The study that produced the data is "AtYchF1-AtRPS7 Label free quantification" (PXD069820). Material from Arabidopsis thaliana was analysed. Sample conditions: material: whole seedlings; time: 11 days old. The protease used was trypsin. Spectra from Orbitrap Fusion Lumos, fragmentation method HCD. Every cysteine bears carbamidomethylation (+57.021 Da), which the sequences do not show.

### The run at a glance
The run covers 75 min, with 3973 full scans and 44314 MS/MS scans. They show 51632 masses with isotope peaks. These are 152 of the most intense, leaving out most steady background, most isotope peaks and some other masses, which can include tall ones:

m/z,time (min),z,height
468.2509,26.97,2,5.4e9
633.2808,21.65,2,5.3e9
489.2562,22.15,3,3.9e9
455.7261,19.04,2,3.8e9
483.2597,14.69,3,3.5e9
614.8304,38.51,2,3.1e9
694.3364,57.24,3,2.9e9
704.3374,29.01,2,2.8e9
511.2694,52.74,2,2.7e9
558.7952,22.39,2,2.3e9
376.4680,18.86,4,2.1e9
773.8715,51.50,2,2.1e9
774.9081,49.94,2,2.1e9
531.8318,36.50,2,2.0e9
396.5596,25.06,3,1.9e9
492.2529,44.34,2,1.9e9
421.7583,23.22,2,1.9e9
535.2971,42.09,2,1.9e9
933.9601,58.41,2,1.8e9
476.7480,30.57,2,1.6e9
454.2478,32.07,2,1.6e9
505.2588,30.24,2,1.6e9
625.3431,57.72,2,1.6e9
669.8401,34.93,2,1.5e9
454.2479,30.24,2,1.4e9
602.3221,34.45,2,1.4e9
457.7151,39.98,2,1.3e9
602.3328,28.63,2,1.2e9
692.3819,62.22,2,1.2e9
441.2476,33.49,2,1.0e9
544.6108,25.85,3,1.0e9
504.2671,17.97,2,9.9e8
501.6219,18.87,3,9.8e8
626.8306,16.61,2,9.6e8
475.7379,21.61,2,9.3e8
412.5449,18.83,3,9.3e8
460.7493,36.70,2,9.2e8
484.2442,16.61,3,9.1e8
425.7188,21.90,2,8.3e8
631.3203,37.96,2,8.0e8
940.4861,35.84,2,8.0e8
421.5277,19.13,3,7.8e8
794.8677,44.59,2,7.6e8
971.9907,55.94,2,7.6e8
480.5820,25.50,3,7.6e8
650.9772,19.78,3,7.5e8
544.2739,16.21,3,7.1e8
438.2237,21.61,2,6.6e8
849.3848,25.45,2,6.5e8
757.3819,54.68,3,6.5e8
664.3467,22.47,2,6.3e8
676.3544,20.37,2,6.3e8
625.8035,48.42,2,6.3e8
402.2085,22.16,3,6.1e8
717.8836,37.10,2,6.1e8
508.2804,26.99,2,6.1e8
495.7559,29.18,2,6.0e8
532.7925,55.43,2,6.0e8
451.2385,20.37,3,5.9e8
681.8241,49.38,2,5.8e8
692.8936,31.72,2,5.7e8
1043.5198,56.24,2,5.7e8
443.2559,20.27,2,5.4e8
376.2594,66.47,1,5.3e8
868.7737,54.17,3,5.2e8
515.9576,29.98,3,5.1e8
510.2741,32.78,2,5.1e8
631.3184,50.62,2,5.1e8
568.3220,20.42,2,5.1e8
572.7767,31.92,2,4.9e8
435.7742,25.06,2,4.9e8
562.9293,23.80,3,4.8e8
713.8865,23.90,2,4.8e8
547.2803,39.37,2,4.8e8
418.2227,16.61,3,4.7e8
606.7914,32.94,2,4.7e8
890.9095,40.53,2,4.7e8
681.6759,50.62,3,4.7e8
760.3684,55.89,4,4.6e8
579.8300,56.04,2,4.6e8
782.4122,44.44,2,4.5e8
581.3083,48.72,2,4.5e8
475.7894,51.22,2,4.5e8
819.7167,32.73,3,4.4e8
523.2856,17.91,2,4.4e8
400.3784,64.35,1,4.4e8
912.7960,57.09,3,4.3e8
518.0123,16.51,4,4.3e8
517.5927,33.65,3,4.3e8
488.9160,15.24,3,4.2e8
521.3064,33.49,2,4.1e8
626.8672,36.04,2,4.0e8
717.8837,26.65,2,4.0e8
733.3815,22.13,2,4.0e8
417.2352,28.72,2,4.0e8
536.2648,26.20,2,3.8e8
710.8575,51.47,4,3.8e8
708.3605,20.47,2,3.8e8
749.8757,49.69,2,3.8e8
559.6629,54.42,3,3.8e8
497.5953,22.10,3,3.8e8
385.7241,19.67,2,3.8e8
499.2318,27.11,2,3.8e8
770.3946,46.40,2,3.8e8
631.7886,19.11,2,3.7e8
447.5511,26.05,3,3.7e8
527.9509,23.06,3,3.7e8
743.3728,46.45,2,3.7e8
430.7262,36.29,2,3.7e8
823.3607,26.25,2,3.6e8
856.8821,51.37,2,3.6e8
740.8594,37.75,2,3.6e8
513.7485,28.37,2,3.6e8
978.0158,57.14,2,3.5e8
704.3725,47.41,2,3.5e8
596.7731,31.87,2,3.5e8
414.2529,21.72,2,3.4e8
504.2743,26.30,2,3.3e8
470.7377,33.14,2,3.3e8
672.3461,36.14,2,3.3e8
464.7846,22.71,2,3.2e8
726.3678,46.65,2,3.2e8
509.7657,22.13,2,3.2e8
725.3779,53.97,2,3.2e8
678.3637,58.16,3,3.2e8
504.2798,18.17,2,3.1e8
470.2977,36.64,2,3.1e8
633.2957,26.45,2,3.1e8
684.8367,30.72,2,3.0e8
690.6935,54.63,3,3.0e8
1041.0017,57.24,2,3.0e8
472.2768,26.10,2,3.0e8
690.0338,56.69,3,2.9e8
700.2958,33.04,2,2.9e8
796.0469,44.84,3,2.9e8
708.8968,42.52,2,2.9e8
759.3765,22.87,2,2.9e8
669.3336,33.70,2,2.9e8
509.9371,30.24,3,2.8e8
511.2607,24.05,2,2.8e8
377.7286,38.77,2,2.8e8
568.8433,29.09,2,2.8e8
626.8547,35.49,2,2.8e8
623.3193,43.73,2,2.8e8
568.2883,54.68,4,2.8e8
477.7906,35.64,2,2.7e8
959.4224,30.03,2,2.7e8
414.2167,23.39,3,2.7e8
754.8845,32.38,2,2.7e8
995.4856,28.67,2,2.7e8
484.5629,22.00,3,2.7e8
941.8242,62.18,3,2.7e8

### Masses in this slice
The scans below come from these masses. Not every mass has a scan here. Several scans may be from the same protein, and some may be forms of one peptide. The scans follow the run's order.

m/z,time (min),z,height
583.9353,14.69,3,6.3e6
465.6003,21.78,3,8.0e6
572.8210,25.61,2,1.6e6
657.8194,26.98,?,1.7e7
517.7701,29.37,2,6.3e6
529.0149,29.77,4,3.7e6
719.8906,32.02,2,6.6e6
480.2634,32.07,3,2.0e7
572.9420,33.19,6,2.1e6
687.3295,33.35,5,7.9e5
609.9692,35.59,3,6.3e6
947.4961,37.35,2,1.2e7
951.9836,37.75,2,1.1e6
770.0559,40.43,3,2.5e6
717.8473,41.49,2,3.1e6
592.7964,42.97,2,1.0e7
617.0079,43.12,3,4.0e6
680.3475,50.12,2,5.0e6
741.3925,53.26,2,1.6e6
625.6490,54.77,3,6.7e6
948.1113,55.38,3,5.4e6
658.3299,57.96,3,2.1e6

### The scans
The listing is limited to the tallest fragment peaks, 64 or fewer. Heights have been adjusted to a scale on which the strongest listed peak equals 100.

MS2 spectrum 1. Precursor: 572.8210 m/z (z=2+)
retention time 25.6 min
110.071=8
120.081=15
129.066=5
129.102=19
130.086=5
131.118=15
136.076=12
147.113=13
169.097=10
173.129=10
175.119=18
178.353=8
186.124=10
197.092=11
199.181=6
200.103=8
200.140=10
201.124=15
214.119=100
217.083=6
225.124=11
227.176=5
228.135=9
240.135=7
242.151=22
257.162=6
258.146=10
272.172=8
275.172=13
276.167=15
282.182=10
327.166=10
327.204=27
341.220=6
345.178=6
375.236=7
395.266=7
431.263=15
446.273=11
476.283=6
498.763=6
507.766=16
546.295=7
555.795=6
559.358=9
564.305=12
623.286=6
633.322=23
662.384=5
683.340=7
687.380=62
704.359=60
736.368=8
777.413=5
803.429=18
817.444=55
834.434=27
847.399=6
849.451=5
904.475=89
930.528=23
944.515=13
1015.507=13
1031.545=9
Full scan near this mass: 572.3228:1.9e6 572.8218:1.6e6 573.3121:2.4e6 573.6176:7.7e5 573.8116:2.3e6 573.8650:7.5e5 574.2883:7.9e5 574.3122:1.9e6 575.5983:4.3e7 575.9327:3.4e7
Sequences that fit:
1) LSGSIPSQLSR | confident
Assignments: 173.129 (a2), 175.119 (y1), 201.124 (b2), 240.135 (b3-18), 258.146 (b3), 327.166 (b4-18), 345.178 (b4), 375.236 (y3), 507.766 (y10-17(2+)), 564.305 (precursor-17(2+)), 687.380 (y6), 944.515 (y9), 1031.545 (y10)
Looks chimeric with: VNILASDGVQK (2+), giving 147.113 (y1), 214.119 (b2), 275.172 (y2), 327.204 (b3), 431.263 (y4), 633.322 (y6), 704.359 (y7), 817.444 (y8), 930.528 (y9)

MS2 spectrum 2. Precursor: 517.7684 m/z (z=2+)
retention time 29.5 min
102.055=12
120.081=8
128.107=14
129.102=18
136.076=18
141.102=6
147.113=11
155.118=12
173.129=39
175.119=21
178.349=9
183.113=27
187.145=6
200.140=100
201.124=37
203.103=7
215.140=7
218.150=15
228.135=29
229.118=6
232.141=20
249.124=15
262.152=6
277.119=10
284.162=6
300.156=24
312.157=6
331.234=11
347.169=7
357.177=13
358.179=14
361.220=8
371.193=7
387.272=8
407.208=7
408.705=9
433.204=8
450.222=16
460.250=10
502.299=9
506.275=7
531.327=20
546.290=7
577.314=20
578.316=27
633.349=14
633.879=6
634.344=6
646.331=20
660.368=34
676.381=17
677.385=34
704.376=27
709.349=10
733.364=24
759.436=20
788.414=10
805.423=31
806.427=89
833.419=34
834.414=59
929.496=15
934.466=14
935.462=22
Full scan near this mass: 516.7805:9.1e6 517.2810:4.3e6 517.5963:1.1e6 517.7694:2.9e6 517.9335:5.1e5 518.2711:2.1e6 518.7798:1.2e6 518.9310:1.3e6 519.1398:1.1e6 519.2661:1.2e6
Sequences that fit:
1) VTTSWLDGR | confident
Assignments: 173.129 (a2), 175.119 (y1), 183.113 (b2-18), 201.124 (b2), 232.141 (y2), 284.162 (b3-18), 347.169 (y3), 358.179 (y6-18(2+)), 371.193 (b4-18), 408.705 (y7-18(2+)), 460.250 (y4), 646.331 (y5), 733.364 (y6), 834.414 (y7), 935.462 (y8)

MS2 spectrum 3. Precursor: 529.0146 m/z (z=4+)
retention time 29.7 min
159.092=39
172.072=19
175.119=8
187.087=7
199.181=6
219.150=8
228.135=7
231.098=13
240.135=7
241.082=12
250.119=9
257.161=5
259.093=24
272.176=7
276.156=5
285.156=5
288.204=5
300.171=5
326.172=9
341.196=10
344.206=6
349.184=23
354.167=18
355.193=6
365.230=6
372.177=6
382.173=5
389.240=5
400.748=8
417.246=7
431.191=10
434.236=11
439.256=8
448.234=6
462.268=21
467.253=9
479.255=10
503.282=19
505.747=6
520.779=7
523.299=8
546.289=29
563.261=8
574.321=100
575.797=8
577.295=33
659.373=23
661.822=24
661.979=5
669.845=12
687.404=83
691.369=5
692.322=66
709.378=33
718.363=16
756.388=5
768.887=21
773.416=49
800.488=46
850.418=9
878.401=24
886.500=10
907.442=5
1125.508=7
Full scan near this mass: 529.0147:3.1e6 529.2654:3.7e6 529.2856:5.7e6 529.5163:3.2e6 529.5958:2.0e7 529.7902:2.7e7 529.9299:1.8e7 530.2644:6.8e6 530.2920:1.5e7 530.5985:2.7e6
Sequences that fit:
1) IWNYTLGDGKQEEFKER | fairly confident
Assignments: 159.092 (imm(W)), 175.119 (y1), 272.176 (a2), 300.171 (b2), 575.797 (y9(2+)), 661.822 (y11(2+)), 718.363 (y12(2+)), 768.887 (y13(2+)), 850.418 (y14(2+)), 907.442 (y15(2+))
Looks chimeric with: EEIIANLEK (2+), giving 259.093 (b2), 276.156 (y2), 372.177 (b3), 389.240 (y3), 503.282 (y4), 574.321 (y5), 687.404 (y6), 800.488 (y7)

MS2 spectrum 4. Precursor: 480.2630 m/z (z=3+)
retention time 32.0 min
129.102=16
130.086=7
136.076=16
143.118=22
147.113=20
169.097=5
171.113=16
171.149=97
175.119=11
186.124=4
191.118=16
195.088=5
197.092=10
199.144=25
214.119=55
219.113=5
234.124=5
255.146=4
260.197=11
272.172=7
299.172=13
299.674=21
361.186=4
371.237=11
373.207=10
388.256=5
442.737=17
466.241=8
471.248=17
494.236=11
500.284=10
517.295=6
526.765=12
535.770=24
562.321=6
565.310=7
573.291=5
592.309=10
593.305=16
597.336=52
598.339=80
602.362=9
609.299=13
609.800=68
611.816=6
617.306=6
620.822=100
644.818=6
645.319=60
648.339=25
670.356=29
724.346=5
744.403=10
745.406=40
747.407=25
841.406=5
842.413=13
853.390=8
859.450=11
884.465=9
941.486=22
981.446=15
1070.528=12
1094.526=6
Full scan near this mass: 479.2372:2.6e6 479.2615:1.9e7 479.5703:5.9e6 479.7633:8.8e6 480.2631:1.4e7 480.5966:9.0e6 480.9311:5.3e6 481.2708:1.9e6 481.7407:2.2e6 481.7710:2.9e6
Sequences that fit:
1) VVGLEGHVMEQLK | confident
Assignments: 129.102 (y1-18), 130.086 (y1-17), 147.113 (y1), 171.149 (a2), 199.144 (b2), 260.197 (y2), 388.256 (y3), 442.737 (y7(2+)), 471.248 (y8(2+)), 517.295 (y4), 526.765 (y9-18(2+)), 535.770 (y9(2+)), 592.309 (y10(2+)), 611.816 (y11-18(2+)), 620.822 (y11(2+)), 648.339 (y5), 670.356 (y12(2+)), 747.407 (y6), 884.465 (y7), 941.486 (y8), 1070.528 (y9)

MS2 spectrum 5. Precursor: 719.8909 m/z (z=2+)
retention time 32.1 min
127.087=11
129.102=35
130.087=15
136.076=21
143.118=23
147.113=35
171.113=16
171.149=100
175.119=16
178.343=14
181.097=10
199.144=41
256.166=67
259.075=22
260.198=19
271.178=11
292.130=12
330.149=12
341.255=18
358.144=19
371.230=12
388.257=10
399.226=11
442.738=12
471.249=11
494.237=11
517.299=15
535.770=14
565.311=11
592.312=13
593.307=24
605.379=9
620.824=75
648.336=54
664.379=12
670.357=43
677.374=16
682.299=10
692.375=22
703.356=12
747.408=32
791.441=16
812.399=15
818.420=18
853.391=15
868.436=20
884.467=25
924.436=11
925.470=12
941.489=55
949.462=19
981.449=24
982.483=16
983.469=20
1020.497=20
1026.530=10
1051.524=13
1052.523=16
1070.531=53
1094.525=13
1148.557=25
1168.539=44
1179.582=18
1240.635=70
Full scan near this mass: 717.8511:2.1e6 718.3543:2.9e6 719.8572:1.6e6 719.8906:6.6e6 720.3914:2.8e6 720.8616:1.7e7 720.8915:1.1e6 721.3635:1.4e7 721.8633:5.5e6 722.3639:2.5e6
The same neutral mass as scan 4, in a different charge state and at about the same time. The peaks in common include scan 4's y7(2+), y8, y8(2+), y9, y9(2+), y10(2+), y11(2+) and y12(2+).
Sequences that fit:
1) VVGLEGHVMEQLK | confident
Assignments: 129.102 (y1-18), 130.087 (y1-17), 143.118 (internal-GL-28), 147.113 (y1), 171.113 (internal-GL), 171.149 (a2), 199.144 (b2), 256.166 (b3), 260.198 (y2), 371.230 (y3-17), 388.257 (y3), 399.226 (internal-VGLE), 442.738 (y7(2+)), 471.249 (y8(2+)), 517.299 (y4), 535.770 (y9(2+)), 592.312 (y10(2+)), 620.824 (y11(2+)), 648.336 (y5), 664.379 (a7), 670.357 (y12(2+)), 692.375 (b7), 747.408 (y6), 791.441 (b8), 884.467 (y7), 941.489 (y8), 1051.524 (b10), 1052.523 (y9-18), 1070.531 (y9), 1179.582 (b11), 1240.635 (y11)

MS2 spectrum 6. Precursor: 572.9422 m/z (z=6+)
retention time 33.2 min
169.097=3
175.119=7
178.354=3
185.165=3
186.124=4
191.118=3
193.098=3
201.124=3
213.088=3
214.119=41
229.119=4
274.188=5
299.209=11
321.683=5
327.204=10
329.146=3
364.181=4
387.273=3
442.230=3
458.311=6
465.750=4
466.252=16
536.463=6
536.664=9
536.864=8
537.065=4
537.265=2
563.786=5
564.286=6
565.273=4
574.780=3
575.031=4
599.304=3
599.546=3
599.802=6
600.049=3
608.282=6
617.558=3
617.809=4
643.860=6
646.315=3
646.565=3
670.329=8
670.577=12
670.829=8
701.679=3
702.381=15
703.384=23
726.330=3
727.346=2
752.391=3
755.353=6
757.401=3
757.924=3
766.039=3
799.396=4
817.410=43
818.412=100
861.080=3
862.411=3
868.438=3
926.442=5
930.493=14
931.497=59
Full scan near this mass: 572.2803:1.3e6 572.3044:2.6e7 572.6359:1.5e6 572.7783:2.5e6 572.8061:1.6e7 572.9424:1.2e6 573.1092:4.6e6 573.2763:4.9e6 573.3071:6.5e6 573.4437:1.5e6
Sequences that fit:
1) NENHLFPDAVGHHIQGVSVHDGEWDTHGSIK | fairly confident
Assignments: 321.683 (y6(2+)), 565.273 (y10(2+)), 608.282 (b5), 726.330 (b13-17(2+)), 755.353 (b6), 766.039 (y21(3+)), 861.080 (y24(3+)), 862.411 (y16(2+)), 926.442 (y17(2+))
Looks chimeric with: GGVIDEDALVR (2+), giving 175.119 (y1), 214.119 (b3), 274.188 (y2), 327.204 (b4), 387.273 (y3), 442.230 (b5), 458.311 (y4), 702.381 (y6), 817.410 (y7), 930.493 (y8)

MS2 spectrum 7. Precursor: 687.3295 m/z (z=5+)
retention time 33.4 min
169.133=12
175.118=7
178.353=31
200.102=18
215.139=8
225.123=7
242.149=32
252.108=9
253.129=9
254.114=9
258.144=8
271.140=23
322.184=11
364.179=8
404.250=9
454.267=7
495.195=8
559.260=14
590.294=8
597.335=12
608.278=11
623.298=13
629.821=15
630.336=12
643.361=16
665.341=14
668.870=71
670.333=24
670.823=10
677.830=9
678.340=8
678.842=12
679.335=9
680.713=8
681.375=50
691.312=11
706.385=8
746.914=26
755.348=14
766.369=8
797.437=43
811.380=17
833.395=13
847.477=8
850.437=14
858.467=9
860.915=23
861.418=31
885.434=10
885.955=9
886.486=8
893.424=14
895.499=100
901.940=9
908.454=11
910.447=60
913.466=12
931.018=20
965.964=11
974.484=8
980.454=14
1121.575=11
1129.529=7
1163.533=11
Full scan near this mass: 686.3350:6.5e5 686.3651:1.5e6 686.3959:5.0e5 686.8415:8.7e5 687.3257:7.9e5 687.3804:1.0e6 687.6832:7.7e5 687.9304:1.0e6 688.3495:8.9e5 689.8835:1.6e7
Sequences that fit:
1) NENHLFPDAVGHHIQGVSVHDGEWDTHGSIK | tentative
Assignments: 404.250 (y4), 495.195 (b4), 608.278 (b5), 691.312 (y12(2+)), 755.348 (b6), 893.424 (y25(3+)), 1129.529 (y10)

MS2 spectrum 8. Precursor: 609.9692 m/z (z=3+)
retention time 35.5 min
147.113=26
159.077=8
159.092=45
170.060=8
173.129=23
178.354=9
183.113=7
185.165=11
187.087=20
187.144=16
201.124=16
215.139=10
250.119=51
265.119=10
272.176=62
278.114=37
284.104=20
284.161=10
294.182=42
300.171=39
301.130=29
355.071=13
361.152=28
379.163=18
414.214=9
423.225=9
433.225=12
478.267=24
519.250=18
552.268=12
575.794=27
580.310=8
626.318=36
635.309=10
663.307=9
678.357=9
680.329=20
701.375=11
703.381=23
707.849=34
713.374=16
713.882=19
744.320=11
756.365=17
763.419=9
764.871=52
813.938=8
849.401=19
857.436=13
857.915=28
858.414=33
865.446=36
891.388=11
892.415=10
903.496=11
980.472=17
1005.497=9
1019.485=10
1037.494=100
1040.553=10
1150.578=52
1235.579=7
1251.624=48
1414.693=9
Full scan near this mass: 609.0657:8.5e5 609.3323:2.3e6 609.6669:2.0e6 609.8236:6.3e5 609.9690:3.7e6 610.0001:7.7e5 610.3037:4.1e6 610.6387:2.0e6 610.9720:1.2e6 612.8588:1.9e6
Against scan 3, this peptide measures about 285.14 Da lighter. Shared peaks include that scan's b2. Shifted by that mass, divided by the ion's charge: that scan's y9(2+) to 433.225 (y7(2+) here), y11(2+) to 519.250 (y9(2+) here), y12(2+) to 575.794 (y10(2+) here), y13(2+) to 626.318 (y11(2+) here), y14(2+) to 707.849 (y12(2+) here).
Sequences that fit:
1) IWNYTLGDGKQEEFK | confident
Assignments: 147.113 (y1), 159.092 (imm(W)), 187.144 (internal-TL-28), 215.139 (internal-TL), 250.119 (internal-NY-28), 265.119 (internal-YT), 272.176 (a2), 278.114 (internal-NY), 294.182 (y2), 300.171 (b2), 301.130 (internal-WN), 361.152 (internal-NYT-18), 379.163 (internal-NYT), 414.214 (b3), 423.225 (y3), 433.225 (y7(2+)), 519.250 (y9(2+)), 552.268 (y4), 575.794 (y10(2+)), 626.318 (y11(2+)), 663.307 (y5-17), 680.329 (y5), 707.849 (y12(2+)), 756.365 (y13-17(2+)), 764.871 (y13(2+)), 849.401 (y14-17(2+)), 857.915 (y14(2+)), 858.414 (y14(2+) iso1), 865.446 (y7), 980.472 (y8), 1019.485 (y9-18), 1037.494 (y9), 1150.578 (y10), 1251.624 (y11), 1414.693 (y12)
Looks chimeric with: LSTVASVQHSLPQPSFK (3+), giving 201.124 (b2), 478.267 (y4), 703.381 (y6), 903.496 (y8), 1040.553 (y9)

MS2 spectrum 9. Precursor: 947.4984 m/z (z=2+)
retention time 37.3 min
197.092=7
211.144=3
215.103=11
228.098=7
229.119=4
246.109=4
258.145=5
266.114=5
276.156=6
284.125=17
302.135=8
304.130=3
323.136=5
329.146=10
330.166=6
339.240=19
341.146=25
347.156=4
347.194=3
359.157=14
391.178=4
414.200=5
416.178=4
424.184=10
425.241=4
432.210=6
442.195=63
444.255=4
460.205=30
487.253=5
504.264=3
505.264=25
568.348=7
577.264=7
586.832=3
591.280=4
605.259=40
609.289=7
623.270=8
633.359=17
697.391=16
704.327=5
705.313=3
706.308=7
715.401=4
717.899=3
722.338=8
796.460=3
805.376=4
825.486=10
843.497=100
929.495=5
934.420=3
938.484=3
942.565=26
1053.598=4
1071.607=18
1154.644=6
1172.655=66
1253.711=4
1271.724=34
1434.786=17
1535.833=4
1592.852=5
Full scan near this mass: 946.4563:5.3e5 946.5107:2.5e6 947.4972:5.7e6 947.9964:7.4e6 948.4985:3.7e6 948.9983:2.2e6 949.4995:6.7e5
Sequences that fit:
1) [Acetyl]-ATSGTYVTEVPLKGTAEK | confident
Assignments: 197.092 (b2-18), 211.144 (internal-PL), 215.103 (b2), 228.098 (internal-TSG-18), 229.119 (internal-EV), 246.109 (internal-TSG), 258.145 (y2-18), 276.156 (y2), 284.125 (b3-18), 302.135 (b3), 330.166 (y3-17), 339.240 (internal-PLK), 341.146 (b4-18), 347.156 (internal-TSGT), 347.194 (y3), 359.157 (b4), 432.210 (a5), 442.195 (b5-18), 460.205 (b5), 487.253 (y5-18), 505.264 (y5), 568.348 (internal-PLKGTA), 586.832 (y11(2+)), 605.259 (b6-18), 623.270 (b6), 633.359 (y6), 704.327 (b7-18), 717.899 (y13(2+)), 722.338 (b7), 805.376 (b8-18), 825.486 (y8-18), 843.497 (y8), 934.420 (b9-18), 938.484 (precursor-18(2+)), 942.565 (y9), 1053.598 (y10-18), 1071.607 (y10), 1154.644 (y11-18), 1172.655 (y11), 1253.711 (y12-18), 1271.724 (y12), 1434.786 (y13), 1535.833 (y14), 1592.852 (y15)

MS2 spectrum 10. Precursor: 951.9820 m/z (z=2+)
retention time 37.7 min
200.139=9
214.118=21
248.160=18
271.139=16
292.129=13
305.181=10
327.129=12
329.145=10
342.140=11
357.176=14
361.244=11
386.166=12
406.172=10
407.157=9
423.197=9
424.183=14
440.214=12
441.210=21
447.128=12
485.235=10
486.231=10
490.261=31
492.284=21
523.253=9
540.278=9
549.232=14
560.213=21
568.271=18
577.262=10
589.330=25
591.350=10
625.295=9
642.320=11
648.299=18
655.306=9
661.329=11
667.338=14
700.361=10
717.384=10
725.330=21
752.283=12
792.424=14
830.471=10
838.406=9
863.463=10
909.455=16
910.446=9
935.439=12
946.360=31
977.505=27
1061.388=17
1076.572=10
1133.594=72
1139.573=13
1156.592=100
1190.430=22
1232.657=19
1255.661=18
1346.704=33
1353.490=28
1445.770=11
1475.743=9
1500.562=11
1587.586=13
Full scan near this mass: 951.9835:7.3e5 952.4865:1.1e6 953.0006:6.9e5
Sequences that fit:
1) AAVDAGYVPNDLQVGQTGK | confident
Assignments: 292.129 (internal-AGY), 305.181 (y3), 327.129 (internal-PND), 357.176 (b4), 407.157 (internal-DAGY), 440.214 (internal-PNDL), 485.235 (b6), 490.261 (y5), 568.271 (internal-PNDLQ), 589.330 (y6), 648.299 (b7), 667.338 (internal-PNDLQV), 700.361 (y7-17), 717.384 (y7), 830.471 (y8), 1139.573 (y11-17), 1156.592 (y11), 1255.661 (y12), 1475.743 (y14)

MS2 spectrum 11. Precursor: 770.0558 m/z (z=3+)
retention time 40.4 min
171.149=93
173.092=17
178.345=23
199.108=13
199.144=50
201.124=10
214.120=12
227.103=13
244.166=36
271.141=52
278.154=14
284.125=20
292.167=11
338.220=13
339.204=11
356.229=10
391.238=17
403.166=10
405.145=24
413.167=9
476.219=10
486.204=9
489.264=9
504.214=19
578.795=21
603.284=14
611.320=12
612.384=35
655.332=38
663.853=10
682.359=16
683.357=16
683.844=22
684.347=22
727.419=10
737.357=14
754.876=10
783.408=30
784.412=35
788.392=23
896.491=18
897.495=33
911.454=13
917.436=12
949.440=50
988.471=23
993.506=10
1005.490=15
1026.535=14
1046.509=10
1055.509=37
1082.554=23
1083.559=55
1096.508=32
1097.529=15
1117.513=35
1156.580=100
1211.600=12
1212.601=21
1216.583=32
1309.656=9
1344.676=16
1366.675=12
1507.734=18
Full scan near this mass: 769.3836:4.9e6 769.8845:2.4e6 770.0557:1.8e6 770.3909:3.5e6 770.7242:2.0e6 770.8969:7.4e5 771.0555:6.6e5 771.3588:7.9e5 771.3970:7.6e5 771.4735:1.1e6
Sequences that fit:
1) VVTGMDVVYKVEAEGNQSGTPK | confident
Assignments: 171.149 (a2), 199.144 (b2), 244.166 (y2), 339.204 (b4-18), 403.166 (internal-GMDV), 405.145 (internal-TGMD), 489.264 (y5), 603.284 (b6), 783.408 (b8-18), 788.392 (y8), 917.436 (y9), 988.471 (y10), 1046.509 (y20-18(2+)), 1055.509 (y20(2+)), 1117.513 (y11), 1216.583 (y12), 1344.676 (y13), 1507.734 (y14)

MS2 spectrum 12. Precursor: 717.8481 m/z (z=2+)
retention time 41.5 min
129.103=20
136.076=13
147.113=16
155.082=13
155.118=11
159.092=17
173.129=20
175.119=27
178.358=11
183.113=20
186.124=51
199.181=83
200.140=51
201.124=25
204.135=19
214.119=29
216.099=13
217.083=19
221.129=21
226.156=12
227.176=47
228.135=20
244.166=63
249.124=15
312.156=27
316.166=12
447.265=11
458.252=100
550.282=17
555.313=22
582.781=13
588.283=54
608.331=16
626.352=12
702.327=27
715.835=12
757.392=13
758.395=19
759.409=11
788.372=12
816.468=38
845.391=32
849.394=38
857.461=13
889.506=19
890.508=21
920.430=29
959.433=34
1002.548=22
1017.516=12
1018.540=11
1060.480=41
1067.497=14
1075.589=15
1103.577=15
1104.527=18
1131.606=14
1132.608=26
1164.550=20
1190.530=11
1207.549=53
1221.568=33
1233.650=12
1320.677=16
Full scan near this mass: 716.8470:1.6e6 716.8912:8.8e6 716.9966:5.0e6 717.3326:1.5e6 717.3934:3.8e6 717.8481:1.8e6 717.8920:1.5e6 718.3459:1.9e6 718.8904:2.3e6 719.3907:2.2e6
Sequences that fit: none found
Part of the spectrum fits: IIFTNGSQDPWR (2+), giving 175.119 (y1), 227.176 (b2), 458.252 (y3), 788.372 (y6), 845.391 (y7), 959.433 (y8), 1060.480 (y9), 1207.549 (y10)

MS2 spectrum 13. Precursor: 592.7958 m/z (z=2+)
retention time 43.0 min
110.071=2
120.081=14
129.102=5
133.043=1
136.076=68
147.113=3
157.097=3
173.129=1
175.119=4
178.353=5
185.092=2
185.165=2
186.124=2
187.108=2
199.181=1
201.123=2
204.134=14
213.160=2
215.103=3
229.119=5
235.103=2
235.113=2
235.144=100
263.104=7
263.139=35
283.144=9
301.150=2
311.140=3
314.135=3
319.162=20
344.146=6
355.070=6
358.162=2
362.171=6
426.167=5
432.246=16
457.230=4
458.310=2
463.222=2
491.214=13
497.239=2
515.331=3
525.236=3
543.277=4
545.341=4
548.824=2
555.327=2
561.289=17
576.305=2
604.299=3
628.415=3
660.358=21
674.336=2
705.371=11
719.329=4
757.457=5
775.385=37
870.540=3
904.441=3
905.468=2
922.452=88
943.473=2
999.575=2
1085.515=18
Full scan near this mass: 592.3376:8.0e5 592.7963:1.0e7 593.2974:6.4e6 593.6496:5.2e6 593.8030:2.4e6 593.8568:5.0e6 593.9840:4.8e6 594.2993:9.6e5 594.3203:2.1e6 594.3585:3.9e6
Sequences that fit:
1) VYFDVEIDGK | confident
Assignments: 120.081 (imm(F)), 129.102 (y1-18), 136.076 (imm(Y)), 147.113 (y1), 186.124 (y2-18), 187.108 (y2-17), 201.123 (internal-VE-28), 204.134 (y2), 215.103 (internal-DV), 229.119 (internal-VE), 235.144 (a2), 263.104 (internal-FD), 263.139 (b2), 283.144 (internal-YF-28), 301.150 (y3-18), 311.140 (internal-YF), 319.162 (y3), 344.146 (internal-DVE), 358.162 (internal-EID), 362.171 (internal-FDV), 426.167 (internal-YFD), 432.246 (y4), 457.230 (internal-DVEI), 491.214 (internal-FDVE), 497.239 (a4), 525.236 (b4), 543.277 (y5-18), 561.289 (y5), 660.358 (y6), 775.385 (y7), 904.441 (y8-18), 922.452 (y8), 1085.515 (y9)
Looks chimeric with: SKVETELSSICSGILR (3+), giving 175.119 (y1), 458.310 (y4), 545.341 (y5), 674.336 (b6), 705.371 (y6)

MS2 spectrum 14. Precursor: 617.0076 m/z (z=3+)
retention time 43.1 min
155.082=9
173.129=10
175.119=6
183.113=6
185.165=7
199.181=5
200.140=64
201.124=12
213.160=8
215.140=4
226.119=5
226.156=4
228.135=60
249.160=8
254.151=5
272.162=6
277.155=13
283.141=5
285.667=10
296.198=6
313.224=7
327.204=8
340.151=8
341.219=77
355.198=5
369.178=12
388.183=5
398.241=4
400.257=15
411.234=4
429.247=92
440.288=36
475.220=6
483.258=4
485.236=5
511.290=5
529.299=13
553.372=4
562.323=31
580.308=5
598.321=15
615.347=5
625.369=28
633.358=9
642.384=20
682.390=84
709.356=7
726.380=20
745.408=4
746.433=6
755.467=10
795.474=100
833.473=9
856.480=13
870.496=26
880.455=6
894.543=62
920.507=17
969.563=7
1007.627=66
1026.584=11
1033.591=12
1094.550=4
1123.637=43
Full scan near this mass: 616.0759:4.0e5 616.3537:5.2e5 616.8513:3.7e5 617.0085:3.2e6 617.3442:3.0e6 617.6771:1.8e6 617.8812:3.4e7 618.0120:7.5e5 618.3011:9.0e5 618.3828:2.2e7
Sequences that fit: unknown
Part of the spectrum fits: NILVIGPVPGQK (2+), giving 228.135 (b2), 341.219 (b3), 429.247 (y4), 440.288 (b4), 553.372 (b5), 625.369 (y6), 682.390 (y7), 795.474 (y8), 894.543 (y9), 1007.627 (y10)

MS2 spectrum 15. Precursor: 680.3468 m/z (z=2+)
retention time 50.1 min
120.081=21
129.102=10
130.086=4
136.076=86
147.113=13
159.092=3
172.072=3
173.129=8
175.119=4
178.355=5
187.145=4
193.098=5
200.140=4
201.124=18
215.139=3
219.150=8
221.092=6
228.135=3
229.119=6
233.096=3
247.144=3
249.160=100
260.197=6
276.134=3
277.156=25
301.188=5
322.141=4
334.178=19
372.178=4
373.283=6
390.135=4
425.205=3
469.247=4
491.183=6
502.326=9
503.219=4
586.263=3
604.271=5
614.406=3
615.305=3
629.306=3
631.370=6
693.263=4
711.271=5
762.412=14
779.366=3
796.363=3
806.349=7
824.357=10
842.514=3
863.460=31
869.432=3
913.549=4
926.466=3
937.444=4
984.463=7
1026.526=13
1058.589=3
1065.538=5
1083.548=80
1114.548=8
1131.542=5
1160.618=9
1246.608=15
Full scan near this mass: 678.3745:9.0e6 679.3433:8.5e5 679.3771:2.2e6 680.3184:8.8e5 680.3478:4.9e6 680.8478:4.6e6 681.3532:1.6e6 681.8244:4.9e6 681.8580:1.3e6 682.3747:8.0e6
Sequences that fit:
1) LYGYTMEELIK | confident
Assignments: 129.102 (y1-18), 130.086 (y1-17), 136.076 (imm(Y)), 147.113 (y1), 193.098 (internal-YG-28), 221.092 (internal-YG), 233.096 (internal-TM), 249.160 (a2), 260.197 (y2), 277.156 (b2), 322.141 (internal-GYT), 334.178 (b3), 372.178 (internal-EEL), 373.283 (y3), 390.135 (internal-MEE), 491.183 (internal-TMEE), 502.326 (y4), 503.219 (internal-MEEL), 631.370 (y5), 762.412 (y6), 863.460 (y7), 1026.526 (y8), 1065.538 (y9-18), 1083.548 (y9), 1246.608 (y10)

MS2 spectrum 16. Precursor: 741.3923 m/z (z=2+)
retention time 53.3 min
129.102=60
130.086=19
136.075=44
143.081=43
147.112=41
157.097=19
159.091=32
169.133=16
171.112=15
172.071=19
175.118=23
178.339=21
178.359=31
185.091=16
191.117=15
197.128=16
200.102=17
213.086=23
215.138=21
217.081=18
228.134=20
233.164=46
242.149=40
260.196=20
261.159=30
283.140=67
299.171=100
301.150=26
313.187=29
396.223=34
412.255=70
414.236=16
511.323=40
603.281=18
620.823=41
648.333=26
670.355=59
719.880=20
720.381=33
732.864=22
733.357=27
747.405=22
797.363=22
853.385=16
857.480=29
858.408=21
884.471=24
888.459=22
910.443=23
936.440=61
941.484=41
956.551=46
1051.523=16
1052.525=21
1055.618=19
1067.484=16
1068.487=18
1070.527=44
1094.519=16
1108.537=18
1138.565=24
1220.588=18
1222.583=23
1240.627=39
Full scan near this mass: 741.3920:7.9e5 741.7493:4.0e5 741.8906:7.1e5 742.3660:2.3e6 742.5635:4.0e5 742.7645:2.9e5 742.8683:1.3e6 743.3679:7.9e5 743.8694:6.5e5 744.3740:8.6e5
Relative to scan 5, this peptide measures about 43.00 Da heavier. The peaks in common include scan 5's y5, y6, y7, y8, y9, y11, y11(2+) and y12(2+). Shifted by that mass: scan 5's b2 to 242.149, b3 to 299.171, b10 to 1094.519, b11 to 1222.583.
Sequences that fit:
1) [Carbamyl]-VVGLEGHVMEQLK | fairly confident
Assignments: 129.102 (y1-18), 130.086 (y1-17), 143.081 (b1), 147.112 (y1), 242.149 (b2), 260.196 (y2), 299.171 (b3), 412.255 (b4), 603.281 (b11-17(2+)), 620.823 (y11(2+)), 648.333 (y5), 670.355 (y12(2+)), 747.405 (y6), 884.471 (y7), 941.484 (y8), 1052.525 (y9-18), 1070.527 (y9), 1094.519 (b10), 1222.583 (b11), 1240.627 (y11)

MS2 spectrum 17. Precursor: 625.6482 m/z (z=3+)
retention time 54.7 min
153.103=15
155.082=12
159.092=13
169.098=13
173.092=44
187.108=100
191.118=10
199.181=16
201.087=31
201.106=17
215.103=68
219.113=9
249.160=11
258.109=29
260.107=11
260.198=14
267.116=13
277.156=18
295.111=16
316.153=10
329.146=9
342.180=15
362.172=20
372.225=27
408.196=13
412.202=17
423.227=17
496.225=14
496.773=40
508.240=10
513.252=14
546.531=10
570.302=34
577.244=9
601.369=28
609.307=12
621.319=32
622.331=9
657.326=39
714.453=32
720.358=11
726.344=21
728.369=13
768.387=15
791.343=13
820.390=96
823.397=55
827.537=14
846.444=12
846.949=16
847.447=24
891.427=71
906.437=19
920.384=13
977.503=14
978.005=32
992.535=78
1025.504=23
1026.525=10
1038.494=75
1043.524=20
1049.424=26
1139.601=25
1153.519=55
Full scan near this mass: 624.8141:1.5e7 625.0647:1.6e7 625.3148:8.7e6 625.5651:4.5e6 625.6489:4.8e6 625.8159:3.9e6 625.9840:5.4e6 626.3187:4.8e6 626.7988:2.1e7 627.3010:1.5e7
Sequences that fit:
1) AEGAMYLFPCLHLPQK | fairly confident
Assignments: 173.092 (a2), 201.087 (b2), 258.109 (b3), 329.146 (b4), 372.225 (y3), 496.773 (y8(2+)), 570.302 (y9(2+)), 992.535 (y8), 1139.601 (y9)

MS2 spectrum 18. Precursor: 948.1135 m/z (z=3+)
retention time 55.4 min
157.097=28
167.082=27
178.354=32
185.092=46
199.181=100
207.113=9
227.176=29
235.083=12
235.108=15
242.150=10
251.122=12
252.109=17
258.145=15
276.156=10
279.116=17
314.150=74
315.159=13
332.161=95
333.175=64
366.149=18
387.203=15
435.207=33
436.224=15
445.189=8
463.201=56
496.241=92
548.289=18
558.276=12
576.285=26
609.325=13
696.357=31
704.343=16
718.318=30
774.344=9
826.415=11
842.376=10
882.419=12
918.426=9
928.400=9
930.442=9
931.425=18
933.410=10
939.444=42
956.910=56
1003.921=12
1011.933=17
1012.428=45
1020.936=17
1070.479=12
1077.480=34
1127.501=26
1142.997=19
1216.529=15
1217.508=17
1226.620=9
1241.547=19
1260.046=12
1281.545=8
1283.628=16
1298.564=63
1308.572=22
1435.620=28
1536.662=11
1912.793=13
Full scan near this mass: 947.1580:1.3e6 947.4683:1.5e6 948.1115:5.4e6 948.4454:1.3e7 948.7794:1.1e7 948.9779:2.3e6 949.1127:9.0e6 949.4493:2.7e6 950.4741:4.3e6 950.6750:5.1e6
Sequences that fit:
1) IIPSFMLQGGDFTHGNGMGGESIYGEK | confident
Assignments: 157.097 (internal-PS-28), 167.082 (internal-PS-18), 185.092 (internal-PS), 199.181 (a2), 207.113 (internal-SF-28), 227.176 (b2), 235.108 (internal-SF), 242.150 (internal-LQ), 251.122 (internal-FM-28), 258.145 (y2-18), 276.156 (y2), 279.116 (internal-FM), 314.150 (internal-PSF-18), 332.161 (internal-PSF), 333.175 (y3), 366.149 (internal-SFM), 463.201 (internal-PSFM), 496.241 (y4), 576.285 (internal-PSFML), 609.325 (y5), 696.357 (y6), 704.343 (internal-PSFMLQ), 718.318 (y14(2+)), 842.376 (y16(2+)), 882.419 (y8), 928.400 (y18(2+)), 939.444 (y9), 956.910 (y19(2+)), 1011.933 (y20-18(2+)), 1012.428 (y20-17(2+)), 1020.936 (y20(2+)), 1070.479 (y10), 1077.480 (y21(2+)), 1127.501 (y11), 1142.997 (y22(2+)), 1216.529 (y23(2+)), 1241.547 (y12), 1260.046 (y24(2+)), 1281.545 (y13-17), 1298.564 (y13), 1308.572 (y25(2+)), 1435.620 (y14), 1536.662 (y15), 1912.793 (y19)

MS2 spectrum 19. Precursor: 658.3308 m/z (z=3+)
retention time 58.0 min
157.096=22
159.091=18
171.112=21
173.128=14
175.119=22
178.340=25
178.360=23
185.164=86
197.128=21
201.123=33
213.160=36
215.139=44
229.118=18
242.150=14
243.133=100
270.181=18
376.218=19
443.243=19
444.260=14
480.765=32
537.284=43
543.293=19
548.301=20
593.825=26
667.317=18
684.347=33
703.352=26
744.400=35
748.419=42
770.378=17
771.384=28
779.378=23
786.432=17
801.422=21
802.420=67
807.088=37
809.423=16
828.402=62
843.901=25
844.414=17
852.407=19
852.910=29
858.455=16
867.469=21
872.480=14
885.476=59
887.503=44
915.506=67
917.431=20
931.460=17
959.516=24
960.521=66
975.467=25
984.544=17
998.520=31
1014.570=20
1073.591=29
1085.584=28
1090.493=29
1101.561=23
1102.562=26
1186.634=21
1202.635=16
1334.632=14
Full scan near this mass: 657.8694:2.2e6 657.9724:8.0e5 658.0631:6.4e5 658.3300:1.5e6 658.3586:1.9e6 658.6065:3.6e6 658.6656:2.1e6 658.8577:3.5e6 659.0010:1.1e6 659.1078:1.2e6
Sequences that fit:
1) GVLEQIDKDFGSFTNFR | confident
Assignments: 157.096 (b2), 175.119 (y1), 270.181 (b3), 537.284 (y4), 667.317 (y11(2+)), 684.347 (y5), 771.384 (y6), 779.378 (y13-17(2+)), 828.402 (y7), 843.901 (y14-17(2+)), 852.407 (y14(2+)), 852.910 (y14(2+) iso1), 975.467 (y8), 998.520 (b9), 1090.493 (y9)
Looks chimeric with: VINDRFGIVEGLMTTVHSITATQK (4+), giving 213.160 (b2), 376.218 (y3), 548.301 (y5), 748.419 (y7), 802.420 (b7), 885.476 (y8), 915.506 (b8), 984.544 (y9), 1014.570 (b9)

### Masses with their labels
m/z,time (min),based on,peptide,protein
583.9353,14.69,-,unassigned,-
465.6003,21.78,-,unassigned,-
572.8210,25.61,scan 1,LSGSIPSQLSR,At1g27190
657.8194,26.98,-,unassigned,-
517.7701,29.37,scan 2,VTTSWLDGR,CYP20-1 (or a close relative)
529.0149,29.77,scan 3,IWNYTLGDGKQEEFKER,Major latex protein-like (Q9LIM9)
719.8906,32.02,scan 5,VVGLEGHVMEQLK,Major latex protein-like (Q9LIM9)
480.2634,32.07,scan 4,VVGLEGHVMEQLK,Major latex protein-like (Q9LIM9)
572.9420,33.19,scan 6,NENHLFPDAVGHHIQGVSVHDGEWDTHGSIK,Major latex protein-like (Q9LIM9)
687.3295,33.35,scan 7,NENHLFPDAVGHHIQGVSVHDGEWDTHGSIK (uncertain),"Major latex protein-like (Q9LIM9), if the peptide is right"
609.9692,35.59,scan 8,IWNYTLGDGKQEEFK,Major latex protein-like (Q9LIM9)
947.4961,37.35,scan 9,[Acetyl]-ATSGTYVTEVPLKGTAEK,Major latex protein-like (Q9LIM9)
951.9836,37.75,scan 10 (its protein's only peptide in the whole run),AAVDAGYVPNDLQVGQTGK,ETFA (rests on one peptide)
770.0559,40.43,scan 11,VVTGMDVVYKVEAEGNQSGTPK,CYP20-1
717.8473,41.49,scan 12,unassigned,-
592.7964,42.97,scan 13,VYFDVEIDGK,CYP20-1 (or a close relative)
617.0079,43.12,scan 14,unassigned,-
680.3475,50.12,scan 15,LYGYTMEELIK,FSD3
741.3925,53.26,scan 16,[Carbamyl]-VVGLEGHVMEQLK,Major latex protein-like (Q9LIM9)
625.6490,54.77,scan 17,AEGAMYLFPCLHLPQK,ALAAT1
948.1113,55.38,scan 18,IIPSFMLQGGDFTHGNGMGGESIYGEK,CYP20-1
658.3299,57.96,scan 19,GVLEQIDKDFGSFTNFR,FSD3

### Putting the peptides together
- Scans 2, 11, 13 and 18: 4 peptides of Peptidyl-prolyl cis-trans isomerase CYP20-1 (CYP20-1, Q9SP02). These scans cover residues 37-46, 94-120, 155-163 and 170-191 of its 204 residues. 2 of the peptides could also come from a close relative.
- Scans 3, 4, 5, 6, 8, 9 and 16: 5 peptides of Major latex protein-like (At3g26460, Q9LIM9). These scans cover residues 2-19, 26-73 and 85-97 of its 152 residues. Scan 7 may belong here too.
- Scans 15 and 19: 2 peptides of Superoxide dismutase [Fe] 3, chloroplastic (FSD3, Q9FMX0). These scans cover residues 96-106 and 145-161 of its 263 residues.